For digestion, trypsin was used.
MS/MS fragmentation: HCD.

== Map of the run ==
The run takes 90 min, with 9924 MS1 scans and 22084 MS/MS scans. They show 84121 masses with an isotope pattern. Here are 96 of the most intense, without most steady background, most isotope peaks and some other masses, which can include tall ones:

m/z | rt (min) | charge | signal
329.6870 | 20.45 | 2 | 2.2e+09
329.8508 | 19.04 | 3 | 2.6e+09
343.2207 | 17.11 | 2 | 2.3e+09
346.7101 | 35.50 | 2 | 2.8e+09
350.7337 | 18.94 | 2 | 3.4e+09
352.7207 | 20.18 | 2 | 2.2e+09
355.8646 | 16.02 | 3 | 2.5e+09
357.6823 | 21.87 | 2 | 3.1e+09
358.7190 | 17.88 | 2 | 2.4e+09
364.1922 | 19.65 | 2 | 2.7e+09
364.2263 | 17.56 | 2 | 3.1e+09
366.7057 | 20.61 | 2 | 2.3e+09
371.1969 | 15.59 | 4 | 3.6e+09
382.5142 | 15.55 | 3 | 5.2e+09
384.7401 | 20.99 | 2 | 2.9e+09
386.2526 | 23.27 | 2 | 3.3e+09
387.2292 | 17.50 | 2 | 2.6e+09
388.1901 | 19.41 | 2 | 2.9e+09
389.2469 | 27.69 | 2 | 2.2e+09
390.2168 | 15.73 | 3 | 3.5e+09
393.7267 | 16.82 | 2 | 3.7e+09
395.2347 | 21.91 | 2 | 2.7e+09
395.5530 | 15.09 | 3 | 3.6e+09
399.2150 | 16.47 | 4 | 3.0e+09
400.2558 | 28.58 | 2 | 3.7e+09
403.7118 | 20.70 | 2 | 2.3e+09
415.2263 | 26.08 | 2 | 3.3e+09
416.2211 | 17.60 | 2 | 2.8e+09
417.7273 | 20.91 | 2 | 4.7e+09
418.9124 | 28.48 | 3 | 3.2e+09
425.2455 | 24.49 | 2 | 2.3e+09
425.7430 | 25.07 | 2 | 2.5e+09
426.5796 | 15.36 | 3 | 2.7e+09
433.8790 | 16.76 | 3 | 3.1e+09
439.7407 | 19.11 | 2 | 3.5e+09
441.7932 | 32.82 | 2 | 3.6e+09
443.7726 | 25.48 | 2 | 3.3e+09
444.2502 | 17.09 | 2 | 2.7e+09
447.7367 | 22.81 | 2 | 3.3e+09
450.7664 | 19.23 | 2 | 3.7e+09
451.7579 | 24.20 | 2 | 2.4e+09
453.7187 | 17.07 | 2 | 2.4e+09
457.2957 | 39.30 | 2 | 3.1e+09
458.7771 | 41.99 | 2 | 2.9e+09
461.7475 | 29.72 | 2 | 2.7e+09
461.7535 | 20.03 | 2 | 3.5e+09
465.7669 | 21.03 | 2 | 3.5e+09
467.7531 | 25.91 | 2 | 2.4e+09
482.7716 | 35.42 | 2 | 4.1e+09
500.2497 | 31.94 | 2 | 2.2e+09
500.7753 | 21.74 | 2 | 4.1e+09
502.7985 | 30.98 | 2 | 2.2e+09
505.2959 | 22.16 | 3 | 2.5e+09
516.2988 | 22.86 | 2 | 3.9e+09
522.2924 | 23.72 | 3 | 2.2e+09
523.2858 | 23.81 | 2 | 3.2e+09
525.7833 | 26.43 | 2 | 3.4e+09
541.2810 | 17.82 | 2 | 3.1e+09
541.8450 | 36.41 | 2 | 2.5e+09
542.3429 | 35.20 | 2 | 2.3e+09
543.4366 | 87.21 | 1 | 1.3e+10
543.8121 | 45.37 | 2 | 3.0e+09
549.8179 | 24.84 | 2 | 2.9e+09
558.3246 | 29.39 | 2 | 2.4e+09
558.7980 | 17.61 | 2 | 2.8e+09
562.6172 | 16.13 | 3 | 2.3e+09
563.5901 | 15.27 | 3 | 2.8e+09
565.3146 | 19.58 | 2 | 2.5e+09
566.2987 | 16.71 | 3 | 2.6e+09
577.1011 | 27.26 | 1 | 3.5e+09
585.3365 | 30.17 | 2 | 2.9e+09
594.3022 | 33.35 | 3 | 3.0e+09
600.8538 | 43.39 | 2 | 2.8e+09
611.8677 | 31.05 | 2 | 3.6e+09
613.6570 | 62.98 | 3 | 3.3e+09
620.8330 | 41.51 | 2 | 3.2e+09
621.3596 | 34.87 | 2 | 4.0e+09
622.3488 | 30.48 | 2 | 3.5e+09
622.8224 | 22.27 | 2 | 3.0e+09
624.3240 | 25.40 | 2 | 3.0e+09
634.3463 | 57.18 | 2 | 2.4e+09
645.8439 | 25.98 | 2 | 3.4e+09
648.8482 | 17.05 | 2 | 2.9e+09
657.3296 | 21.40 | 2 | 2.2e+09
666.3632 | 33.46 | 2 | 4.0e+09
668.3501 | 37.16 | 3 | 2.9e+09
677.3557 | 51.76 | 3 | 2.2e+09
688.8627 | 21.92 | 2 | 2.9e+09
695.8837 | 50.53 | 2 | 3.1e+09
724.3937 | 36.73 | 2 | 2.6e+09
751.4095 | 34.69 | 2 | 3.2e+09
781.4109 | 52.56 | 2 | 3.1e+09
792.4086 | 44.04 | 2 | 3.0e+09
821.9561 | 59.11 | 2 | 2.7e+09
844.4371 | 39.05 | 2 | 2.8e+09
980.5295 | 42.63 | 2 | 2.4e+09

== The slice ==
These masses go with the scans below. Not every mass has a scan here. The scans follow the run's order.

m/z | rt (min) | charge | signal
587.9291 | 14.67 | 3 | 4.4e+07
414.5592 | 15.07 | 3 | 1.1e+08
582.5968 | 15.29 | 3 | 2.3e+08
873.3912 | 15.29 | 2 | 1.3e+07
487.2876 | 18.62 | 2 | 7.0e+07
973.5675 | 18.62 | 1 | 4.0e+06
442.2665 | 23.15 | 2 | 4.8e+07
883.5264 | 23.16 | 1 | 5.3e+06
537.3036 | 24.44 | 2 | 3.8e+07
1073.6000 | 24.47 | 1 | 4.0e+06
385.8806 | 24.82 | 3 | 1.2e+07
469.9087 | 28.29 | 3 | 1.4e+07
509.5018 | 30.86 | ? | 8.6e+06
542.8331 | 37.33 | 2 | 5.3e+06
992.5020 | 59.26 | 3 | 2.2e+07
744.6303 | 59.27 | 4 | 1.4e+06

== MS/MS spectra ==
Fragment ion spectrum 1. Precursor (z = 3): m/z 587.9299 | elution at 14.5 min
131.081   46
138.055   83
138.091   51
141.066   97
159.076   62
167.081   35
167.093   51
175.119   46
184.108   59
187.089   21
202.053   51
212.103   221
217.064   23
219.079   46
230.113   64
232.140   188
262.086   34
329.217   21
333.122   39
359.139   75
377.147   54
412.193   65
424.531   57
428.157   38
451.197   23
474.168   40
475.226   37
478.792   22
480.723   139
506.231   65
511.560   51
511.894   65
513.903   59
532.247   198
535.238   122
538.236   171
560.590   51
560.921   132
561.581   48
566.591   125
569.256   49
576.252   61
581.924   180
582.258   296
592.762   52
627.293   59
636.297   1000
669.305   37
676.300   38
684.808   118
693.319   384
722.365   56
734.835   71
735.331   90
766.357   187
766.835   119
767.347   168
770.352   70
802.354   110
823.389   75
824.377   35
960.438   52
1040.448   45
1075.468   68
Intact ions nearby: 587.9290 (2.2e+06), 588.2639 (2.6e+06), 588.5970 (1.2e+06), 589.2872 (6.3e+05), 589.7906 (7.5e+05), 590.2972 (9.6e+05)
Identified fragments: y1 (175.119); y2 (232.140); y5 (475.226); y6 (532.247); y7 (669.305); y8 (766.357); y9 (960.438); y9++ (480.723); y10 (1075.468); y10++ (538.236); y12++ (636.297); y13++ (693.319); y14++ (766.835); y14+++ (511.560); y15+++ (535.238); b2 (159.076); b3 (230.113); b4 (377.147); y12-H2O++ (627.293); y13-NH3++ (684.808); y14-CH4SO++ (734.835); b2-H2O (141.066); b3-H2O (212.103); b4-H2O (359.139); b5-NH3 (474.168); a2 (131.081); prec-CH4SO+++ (566.591); prec-H2O+++ (581.924); prec-NH3+++ (582.258); int AM(+15.99) (219.079); int M(+15.99)N (262.086); int AM(+15.99)N (333.122); int PVDH(+57.02) (506.231); y14+++ M+1 (511.894); y14-CH4SO++ M+1 (735.331)
Peptide: GTAM(+15.99)NPVDH(+57.02)PHGGGEGR
Chance of being right: 0.60
Not ruled out: GTAM(+15.99)NPVDHPH(+57.02)GGGEGR 0.10

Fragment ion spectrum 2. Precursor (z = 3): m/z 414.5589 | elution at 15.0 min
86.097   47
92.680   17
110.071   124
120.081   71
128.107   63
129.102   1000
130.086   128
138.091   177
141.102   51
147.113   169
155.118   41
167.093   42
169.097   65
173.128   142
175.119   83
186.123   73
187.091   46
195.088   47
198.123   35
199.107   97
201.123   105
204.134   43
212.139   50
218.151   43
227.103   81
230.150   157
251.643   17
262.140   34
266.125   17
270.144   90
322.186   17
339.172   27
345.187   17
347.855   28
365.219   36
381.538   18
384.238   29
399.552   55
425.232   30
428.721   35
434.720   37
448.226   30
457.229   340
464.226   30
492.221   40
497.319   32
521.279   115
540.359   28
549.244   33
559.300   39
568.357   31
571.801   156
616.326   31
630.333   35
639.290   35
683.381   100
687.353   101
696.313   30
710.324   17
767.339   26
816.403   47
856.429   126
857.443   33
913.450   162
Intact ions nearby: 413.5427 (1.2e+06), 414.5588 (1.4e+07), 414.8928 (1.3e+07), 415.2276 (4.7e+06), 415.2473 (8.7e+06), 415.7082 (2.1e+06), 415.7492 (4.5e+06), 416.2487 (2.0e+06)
Identified fragments: y1 (147.113); y2 (218.151); y3 (365.219); y4 (559.300); y5 (616.326); y6 (687.353); y7 (816.403); y8 (913.450); y8++ (457.229); y9++ (521.279); y9+++ (347.855); y10++ (571.801); y10+++ (381.538); b2 (201.123); b7 (683.381); y1-H2O (129.102); y1-NH3 (130.086); y8-H2O++ (448.226); a2 (173.128); int PEAGH(+57.02) (549.244); int PEAGH(+57.02)F (696.313); immonium H (110.071); immonium F (120.081)
Peptide: VTKPEAGH(+57.02)FAK
Chance of being right: 0.65
Not ruled out: VTKPE(+57.02)AGHFAK 0.10

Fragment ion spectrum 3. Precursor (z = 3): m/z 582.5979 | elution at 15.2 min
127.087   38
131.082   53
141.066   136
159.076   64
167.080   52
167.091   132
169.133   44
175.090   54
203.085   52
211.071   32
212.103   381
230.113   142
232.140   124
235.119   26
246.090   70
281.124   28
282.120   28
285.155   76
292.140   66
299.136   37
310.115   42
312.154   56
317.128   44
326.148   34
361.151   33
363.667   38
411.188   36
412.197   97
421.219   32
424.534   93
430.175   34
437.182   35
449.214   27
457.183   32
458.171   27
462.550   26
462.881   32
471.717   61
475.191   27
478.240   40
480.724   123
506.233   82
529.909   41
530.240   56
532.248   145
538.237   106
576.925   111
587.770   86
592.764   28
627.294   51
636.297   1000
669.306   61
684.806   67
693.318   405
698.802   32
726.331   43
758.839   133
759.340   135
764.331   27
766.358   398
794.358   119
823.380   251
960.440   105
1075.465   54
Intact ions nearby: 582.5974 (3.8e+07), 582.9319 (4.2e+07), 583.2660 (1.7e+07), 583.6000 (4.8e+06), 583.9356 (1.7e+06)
Identified fragments: y2 (232.140); y6 (532.248); y7 (726.331); y7++ (363.667); y8 (823.380); y8++ (412.197); y9 (960.440); y9++ (480.724); y10 (1075.465); y10++ (538.237); y11++ (587.770); y12++ (636.297); y13++ (693.318); y14++ (758.839); y15++ (794.358); y15+++ (529.909); b2 (159.076); b3 (230.113); b4 (361.151); y9-H2O++ (471.717); y12-H2O++ (627.294); y13-NH3++ (684.806); b2-H2O (141.066); b3-H2O (212.103); b5-H2O (457.183); b5-NH3 (458.171); a2 (131.082); prec-NH3+++ (576.925); int AM-CO (175.090); int AM (203.085); int HP (235.119); int MN (246.090); int PH(+57.02) (292.140); int PVD (312.154); int AMN (317.128); int PVDH (449.214); y15+++ M+1 (530.240); y14++ M+1 (759.340)
Peptide: GTAMNPVDHPH(+57.02)GGGEGR
Chance of being right: 0.65
Not ruled out: GTAMNPVDHPHGGGE(+57.02)GR 0.05

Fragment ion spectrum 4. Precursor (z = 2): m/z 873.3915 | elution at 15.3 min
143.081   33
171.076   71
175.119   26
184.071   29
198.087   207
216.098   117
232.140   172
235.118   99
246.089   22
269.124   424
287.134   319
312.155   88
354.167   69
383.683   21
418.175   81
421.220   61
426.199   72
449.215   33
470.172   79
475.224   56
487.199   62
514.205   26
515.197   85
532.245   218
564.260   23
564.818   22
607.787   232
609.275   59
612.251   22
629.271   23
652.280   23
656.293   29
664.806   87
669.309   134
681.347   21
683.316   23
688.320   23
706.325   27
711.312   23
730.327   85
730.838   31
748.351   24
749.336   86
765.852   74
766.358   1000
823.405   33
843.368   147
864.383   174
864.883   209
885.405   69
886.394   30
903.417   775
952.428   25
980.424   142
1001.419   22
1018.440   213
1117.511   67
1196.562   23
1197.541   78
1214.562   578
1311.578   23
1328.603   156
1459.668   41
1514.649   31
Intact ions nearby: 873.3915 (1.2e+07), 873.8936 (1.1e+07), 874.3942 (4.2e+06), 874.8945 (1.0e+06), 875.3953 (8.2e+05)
Identified fragments: y1 (175.119); y2 (232.140); y5 (475.224); y6 (532.245); y7 (669.309); y8 (766.358); y8++ (383.683); y9 (903.417); y10 (1018.440); y11 (1117.511); y12 (1214.562); y12++ (607.787); y14++ (730.327); y15++ (765.852); b2 (216.098); b3 (287.134); b4 (418.175); b6 (629.271); b8 (843.368); b9 (980.424); b15 (1514.649); y7-NH3 (652.280); y8-H2O (748.351); y8-NH3 (749.336); y9-H2O (885.405); y9-NH3 (886.394); y10-NH3 (1001.419); y12-H2O (1196.562); y12-NH3 (1197.541); b2-H2O (198.087); b3-H2O (269.124); b5-H2O (514.205); b5-NH3 (515.197); b6-NH3 (612.251); b7-NH3 (711.312); a9 (952.428); prec-H2O++ (864.383); prec-NH3++ (864.883); int HP (235.118); int MN (246.089); int PVD (312.155); int NPVD (426.199); int PVDH (449.215)
Peptide: (+57.02)-GTAMNPVDHPHGGGEGR
Chance of being right: 0.65

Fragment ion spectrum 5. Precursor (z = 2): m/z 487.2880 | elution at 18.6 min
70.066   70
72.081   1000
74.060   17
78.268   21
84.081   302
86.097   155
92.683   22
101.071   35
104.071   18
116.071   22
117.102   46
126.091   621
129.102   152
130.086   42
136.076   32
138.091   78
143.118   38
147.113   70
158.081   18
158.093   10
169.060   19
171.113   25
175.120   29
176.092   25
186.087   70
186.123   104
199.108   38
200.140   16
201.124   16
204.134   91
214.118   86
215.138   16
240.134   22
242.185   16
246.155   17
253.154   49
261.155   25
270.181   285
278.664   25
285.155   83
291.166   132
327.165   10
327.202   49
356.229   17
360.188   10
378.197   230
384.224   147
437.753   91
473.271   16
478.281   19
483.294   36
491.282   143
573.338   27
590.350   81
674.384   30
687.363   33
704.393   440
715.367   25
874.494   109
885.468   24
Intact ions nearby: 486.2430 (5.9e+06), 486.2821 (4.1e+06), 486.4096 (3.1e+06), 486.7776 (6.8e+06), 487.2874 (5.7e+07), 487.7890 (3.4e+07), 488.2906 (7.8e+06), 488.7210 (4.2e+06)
Identified fragments: y1 (147.113); y2 (204.134); y3 (291.166); y4 (378.197); y5 (491.282); y6 (590.350); y7 (704.393); y8 (874.494); y8++ (437.753); b2 (270.181); b3 (384.224); b4 (483.294); y1-H2O (129.102); y1-NH3 (130.086); y2-H2O (186.123); y4-H2O (360.188); y5-H2O (473.271); y7-NH3 (687.363); b2-NH3 (253.154); a2 (242.185); a3 (356.229); prec-H2O++ (478.281); int LS (201.124); int NV (214.118); int K(+42.01)N (285.155); int NVL (327.202); immonium V (72.081); immonium K-NH3 (84.081); immonium L/I (86.097); immonium K(ac)-NH3 (126.091); immonium K(ac) (143.118)
Peptide: VK(+42.01)NVLSSGK
Chance of being right: 0.90

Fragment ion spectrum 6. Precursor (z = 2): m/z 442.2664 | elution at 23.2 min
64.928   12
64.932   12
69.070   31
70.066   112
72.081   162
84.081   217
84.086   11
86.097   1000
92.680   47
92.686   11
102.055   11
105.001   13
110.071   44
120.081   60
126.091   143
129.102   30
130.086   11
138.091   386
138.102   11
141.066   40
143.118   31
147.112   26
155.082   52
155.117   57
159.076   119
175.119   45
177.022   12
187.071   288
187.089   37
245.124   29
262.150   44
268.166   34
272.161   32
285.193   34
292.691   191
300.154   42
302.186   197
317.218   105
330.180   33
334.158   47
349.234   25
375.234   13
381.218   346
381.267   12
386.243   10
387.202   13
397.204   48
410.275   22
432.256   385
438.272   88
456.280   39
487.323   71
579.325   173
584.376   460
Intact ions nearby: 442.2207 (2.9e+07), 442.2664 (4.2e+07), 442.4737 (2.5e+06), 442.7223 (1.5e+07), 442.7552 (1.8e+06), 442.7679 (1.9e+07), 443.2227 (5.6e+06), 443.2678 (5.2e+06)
Identified fragments: y1 (147.112); y2 (317.218); y4 (487.323); y5 (584.376); y5++ (292.691); y6++ (349.234); b2 (187.071); b3 (300.154); b4 (397.204); y1-H2O (129.102); y1-NH3 (130.086); a2 (159.076); a3 (272.161); int PG (155.082); int IPG (268.166); int PGLK(+42.01) (438.272); immonium P (70.066); immonium K-NH3 (84.081); immonium L/I (86.097); immonium E (102.055); immonium K(ac)-NH3 (126.091); immonium K(ac) (143.118)
Peptide: GEIPGLK(+42.01)K
Chance of being right: 0.90

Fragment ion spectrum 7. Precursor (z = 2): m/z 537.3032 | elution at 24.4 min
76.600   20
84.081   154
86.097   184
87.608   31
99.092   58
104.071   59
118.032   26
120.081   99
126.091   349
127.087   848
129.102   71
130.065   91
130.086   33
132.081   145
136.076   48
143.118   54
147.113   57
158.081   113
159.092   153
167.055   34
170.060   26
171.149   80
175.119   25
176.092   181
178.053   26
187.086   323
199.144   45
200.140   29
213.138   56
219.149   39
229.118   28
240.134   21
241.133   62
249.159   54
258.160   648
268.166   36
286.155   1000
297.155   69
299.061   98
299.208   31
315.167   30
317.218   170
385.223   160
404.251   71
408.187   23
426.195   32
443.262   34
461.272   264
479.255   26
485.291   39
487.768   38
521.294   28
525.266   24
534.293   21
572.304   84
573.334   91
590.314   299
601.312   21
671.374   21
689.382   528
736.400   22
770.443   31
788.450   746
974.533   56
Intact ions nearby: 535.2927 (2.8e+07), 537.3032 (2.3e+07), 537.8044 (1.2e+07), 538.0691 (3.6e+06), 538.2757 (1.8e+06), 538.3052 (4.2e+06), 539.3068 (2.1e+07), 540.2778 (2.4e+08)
Identified fragments: y1 (147.113); y2 (317.218); y3 (404.251); y4 (461.272); y5 (590.314); y6 (689.382); y7 (788.450); y8 (974.533); y8++ (487.768); b2 (286.155); b3 (385.223); y1-H2O (129.102); y1-NH3 (130.086); y2-H2O (299.208); y4-H2O (443.262); y5-H2O (572.304); y6-H2O (671.374); y7-H2O (770.443); y8-NH3++ (479.255); a2 (258.160); int VV-CO (171.149); int VV (199.144); int VE (229.118); int GSK(+42.01)-H2O (297.155); int GSK(+42.01) (315.167); immonium K-NH3 (84.081); immonium K(ac)-NH3 (126.091); immonium K(ac) (143.118); immonium W (159.092)
Peptide: VWVVEGSK(+42.01)K
Chance of being right: 0.90

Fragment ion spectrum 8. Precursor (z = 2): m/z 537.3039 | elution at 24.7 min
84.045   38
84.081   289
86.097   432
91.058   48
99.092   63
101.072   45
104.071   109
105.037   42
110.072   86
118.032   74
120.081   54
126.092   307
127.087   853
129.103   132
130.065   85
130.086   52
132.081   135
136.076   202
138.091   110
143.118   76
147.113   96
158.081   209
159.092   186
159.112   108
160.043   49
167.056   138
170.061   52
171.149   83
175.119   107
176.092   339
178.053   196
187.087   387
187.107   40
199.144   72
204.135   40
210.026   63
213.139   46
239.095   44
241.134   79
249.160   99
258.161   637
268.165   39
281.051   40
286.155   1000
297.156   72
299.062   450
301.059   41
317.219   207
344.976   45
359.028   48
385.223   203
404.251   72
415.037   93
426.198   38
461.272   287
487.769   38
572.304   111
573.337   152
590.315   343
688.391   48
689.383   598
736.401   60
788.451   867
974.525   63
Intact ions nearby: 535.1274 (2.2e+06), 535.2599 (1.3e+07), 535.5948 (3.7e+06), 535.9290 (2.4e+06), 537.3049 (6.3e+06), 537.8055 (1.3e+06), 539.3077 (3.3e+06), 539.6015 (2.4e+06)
Same precursor as scan 7 and at about the same time. The peaks in common include scan 7's y2, y3, y4, y5, y6, y7, y8 and y8++.
Identified fragments: y1 (147.113); y2 (317.219); y3 (404.251); y4 (461.272); y5 (590.315); y6 (689.383); y7 (788.451); y8 (974.525); y8++ (487.769); b2 (286.155); b3 (385.223); y1-H2O (129.103); y1-NH3 (130.086); y5-H2O (572.304); a2 (258.161); int VV-CO (171.149); int VV (199.144); immonium E-H2O (84.045); immonium K-NH3 (84.081); immonium K(ac)-NH3 (126.092); immonium K(ac) (143.118); immonium W (159.092)
Peptide: VWVVEGSK(+42.01)K
Chance of being right: 0.90

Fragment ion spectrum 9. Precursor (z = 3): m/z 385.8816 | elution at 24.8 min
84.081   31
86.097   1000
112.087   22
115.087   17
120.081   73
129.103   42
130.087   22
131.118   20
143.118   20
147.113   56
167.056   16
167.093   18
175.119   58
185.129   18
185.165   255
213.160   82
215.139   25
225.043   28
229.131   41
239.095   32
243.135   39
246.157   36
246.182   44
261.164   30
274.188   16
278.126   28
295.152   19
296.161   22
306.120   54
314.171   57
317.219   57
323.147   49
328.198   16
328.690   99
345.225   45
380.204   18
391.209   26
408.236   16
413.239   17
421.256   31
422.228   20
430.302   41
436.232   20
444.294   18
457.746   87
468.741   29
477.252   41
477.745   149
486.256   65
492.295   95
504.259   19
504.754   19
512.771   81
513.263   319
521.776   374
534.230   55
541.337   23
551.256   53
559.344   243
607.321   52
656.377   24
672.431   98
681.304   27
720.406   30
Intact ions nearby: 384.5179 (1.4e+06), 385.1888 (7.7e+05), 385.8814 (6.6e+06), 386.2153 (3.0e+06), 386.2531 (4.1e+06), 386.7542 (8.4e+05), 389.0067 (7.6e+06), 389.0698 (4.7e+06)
Identified fragments: no ion series assigned
Peptide: no peptide assigned

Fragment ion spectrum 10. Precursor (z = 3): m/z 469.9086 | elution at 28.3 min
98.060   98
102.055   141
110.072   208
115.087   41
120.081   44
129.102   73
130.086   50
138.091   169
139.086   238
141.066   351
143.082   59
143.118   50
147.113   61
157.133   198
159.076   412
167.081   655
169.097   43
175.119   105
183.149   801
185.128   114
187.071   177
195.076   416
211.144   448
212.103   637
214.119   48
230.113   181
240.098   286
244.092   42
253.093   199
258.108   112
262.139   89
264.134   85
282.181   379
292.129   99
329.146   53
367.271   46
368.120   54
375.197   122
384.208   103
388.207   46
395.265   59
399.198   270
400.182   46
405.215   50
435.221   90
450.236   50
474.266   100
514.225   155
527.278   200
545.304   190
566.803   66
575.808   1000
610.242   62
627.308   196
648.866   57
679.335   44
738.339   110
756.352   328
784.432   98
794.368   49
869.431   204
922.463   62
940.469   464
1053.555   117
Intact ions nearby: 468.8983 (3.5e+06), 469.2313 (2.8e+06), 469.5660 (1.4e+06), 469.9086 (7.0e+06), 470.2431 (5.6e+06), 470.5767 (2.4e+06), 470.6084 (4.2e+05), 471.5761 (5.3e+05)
Identified fragments: y1 (147.113); y2 (262.139); y3 (399.198); y4 (514.225); y5 (627.308); y6 (756.352); y7 (869.431); y7++ (435.221); y8 (940.469); y9 (1053.555); y9++ (527.278); y10++ (575.808); y10+++ (384.208); b1 (187.071); b2 (258.108); y1-H2O (129.102); y1-NH3 (130.086); y6-H2O (738.339); y8-H2O (922.463); y10-H2O++ (566.803); b2-H2O (240.098); b4-H2O (450.236); a1 (159.076); a2 (230.113); int LA-CO (157.133); int AP (169.097); int PL-CO (183.149); int LA (185.128); int PL (211.144); int DH (253.093); int APL (282.181); int DHD (368.120); int PLAI (395.265); immonium E (102.055); immonium H (110.072)
Peptide: (+57.02)-EAPLAIELDHDK
Chance of being right: 0.60
Not ruled out: E(+57.02)APLAIELDHDK 0.30

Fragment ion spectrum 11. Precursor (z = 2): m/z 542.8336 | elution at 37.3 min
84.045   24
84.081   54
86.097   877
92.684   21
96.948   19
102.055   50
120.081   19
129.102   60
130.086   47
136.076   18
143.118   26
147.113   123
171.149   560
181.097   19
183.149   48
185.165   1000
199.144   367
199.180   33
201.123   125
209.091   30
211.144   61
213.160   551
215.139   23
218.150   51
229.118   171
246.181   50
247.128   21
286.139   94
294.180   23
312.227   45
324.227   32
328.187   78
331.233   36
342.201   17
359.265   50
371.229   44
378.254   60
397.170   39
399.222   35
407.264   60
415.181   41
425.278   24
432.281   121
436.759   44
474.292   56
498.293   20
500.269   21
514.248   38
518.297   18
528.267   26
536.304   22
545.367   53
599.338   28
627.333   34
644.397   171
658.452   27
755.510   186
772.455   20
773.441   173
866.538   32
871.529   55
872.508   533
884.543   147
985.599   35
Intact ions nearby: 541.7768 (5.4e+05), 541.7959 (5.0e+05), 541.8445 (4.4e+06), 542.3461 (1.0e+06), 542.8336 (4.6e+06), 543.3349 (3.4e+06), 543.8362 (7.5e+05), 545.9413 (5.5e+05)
Identified fragments: y1 (147.113); y2 (246.181); y3 (359.265); y4 (474.292); y6 (644.397); y7 (773.441); y8 (872.508); y8++ (436.759); y9 (985.599); b2 (213.160); b3 (312.227); b5 (498.293); y1-H2O (129.102); y1-NH3 (130.086); a2 (185.165); int VE-CO (201.123); int VE (229.118); int VEG (286.139); int N(+0.98)LV (328.187); int IVE (342.201); int IVEG (399.222); int EGIN(+0.98) (415.181); immonium E-H2O (84.045); immonium K-NH3 (84.081); immonium L/I (86.097); immonium E (102.055)
Peptide: VIVEGIN(+0.98)LVK
Chance of being right: 0.99

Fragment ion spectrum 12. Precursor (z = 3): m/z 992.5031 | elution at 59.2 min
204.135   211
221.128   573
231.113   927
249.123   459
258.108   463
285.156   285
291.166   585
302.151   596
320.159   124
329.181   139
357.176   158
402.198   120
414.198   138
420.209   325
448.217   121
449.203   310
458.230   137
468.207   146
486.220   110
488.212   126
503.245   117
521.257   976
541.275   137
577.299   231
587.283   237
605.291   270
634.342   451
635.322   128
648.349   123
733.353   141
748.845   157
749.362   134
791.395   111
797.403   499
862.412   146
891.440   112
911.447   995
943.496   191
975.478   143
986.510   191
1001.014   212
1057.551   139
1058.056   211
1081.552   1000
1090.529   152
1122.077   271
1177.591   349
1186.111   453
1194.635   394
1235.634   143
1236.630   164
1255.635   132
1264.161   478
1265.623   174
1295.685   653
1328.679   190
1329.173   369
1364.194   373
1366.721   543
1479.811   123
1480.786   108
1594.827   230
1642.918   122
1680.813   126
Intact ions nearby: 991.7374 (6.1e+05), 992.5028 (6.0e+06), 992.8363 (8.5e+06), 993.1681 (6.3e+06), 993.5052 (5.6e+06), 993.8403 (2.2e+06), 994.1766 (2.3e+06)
Identified fragments: y2 (204.135); y3 (291.166); y4 (420.209); y5 (521.257); y6 (634.342); y7 (797.403); y8 (911.447); y9 (1081.552); y9++ (541.275); y10 (1194.635); y11 (1295.685); y11++ (648.349); y12 (1366.721); y13 (1479.811); y14 (1594.827); y16++ (943.496); y17++ (1001.014); y18++ (1057.551); y19++ (1122.077); y20++ (1186.111); y21++ (1235.634); y22++ (1264.161); y23++ (1328.679); y24++ (1364.194); b2 (249.123); b3 (320.159); b4 (449.203); b6 (605.291); b7 (733.353); b9 (975.478); b13++ (748.845); b15 (1680.813); b16++ (891.440); y4-H2O (402.198); y5-H2O (503.245); y22-NH3++ (1255.635); b2-H2O (231.113); b3-H2O (302.151); b5-H2O (488.212); b6-H2O (587.283); a2 (221.128); a6 (577.299); int QE (258.108); int K(+42.01)N (285.156); int VQE (357.176); int EGVQ (414.198); int K(+42.01)NY (448.217); int QEID (486.220); y18++ M+1 (1058.056); y23++ M+1 (1329.173)
Peptide: FTAEGVQEIDYKDIATLK(+42.01)NYITESGK
Chance of being right: 0.90

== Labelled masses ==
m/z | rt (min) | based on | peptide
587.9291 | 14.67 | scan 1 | GTAM(+15.99)NPVDH(+57.02)PHGGGEGR (uncertain)
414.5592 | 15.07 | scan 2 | VTKPEAGH(+57.02)FAK (uncertain)
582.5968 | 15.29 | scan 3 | GTAMNPVDHPH(+57.02)GGGEGR (uncertain)
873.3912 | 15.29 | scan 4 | (+57.02)-GTAMNPVDHPHGGGEGR (uncertain)
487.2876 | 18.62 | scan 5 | VK(+42.01)NVLSSGK
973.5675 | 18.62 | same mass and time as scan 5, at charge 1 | VK(+42.01)NVLSSGK
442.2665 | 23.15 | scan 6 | GEIPGLK(+42.01)K
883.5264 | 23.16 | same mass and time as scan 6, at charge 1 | GEIPGLK(+42.01)K
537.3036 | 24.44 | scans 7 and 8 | VWVVEGSK(+42.01)K
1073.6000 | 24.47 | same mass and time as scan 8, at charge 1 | VWVVEGSK(+42.01)K
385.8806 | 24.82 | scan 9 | unknown
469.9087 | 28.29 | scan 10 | (+57.02)-EAPLAIELDHDK (site uncertain)
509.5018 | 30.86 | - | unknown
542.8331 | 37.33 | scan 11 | VIVEGIN(+0.98)LVK
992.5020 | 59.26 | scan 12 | FTAEGVQEIDYKDIATLK(+42.01)NYITESGK
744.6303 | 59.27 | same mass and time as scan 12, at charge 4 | FTAEGVQEIDYKDIATLK(+42.01)NYITESGK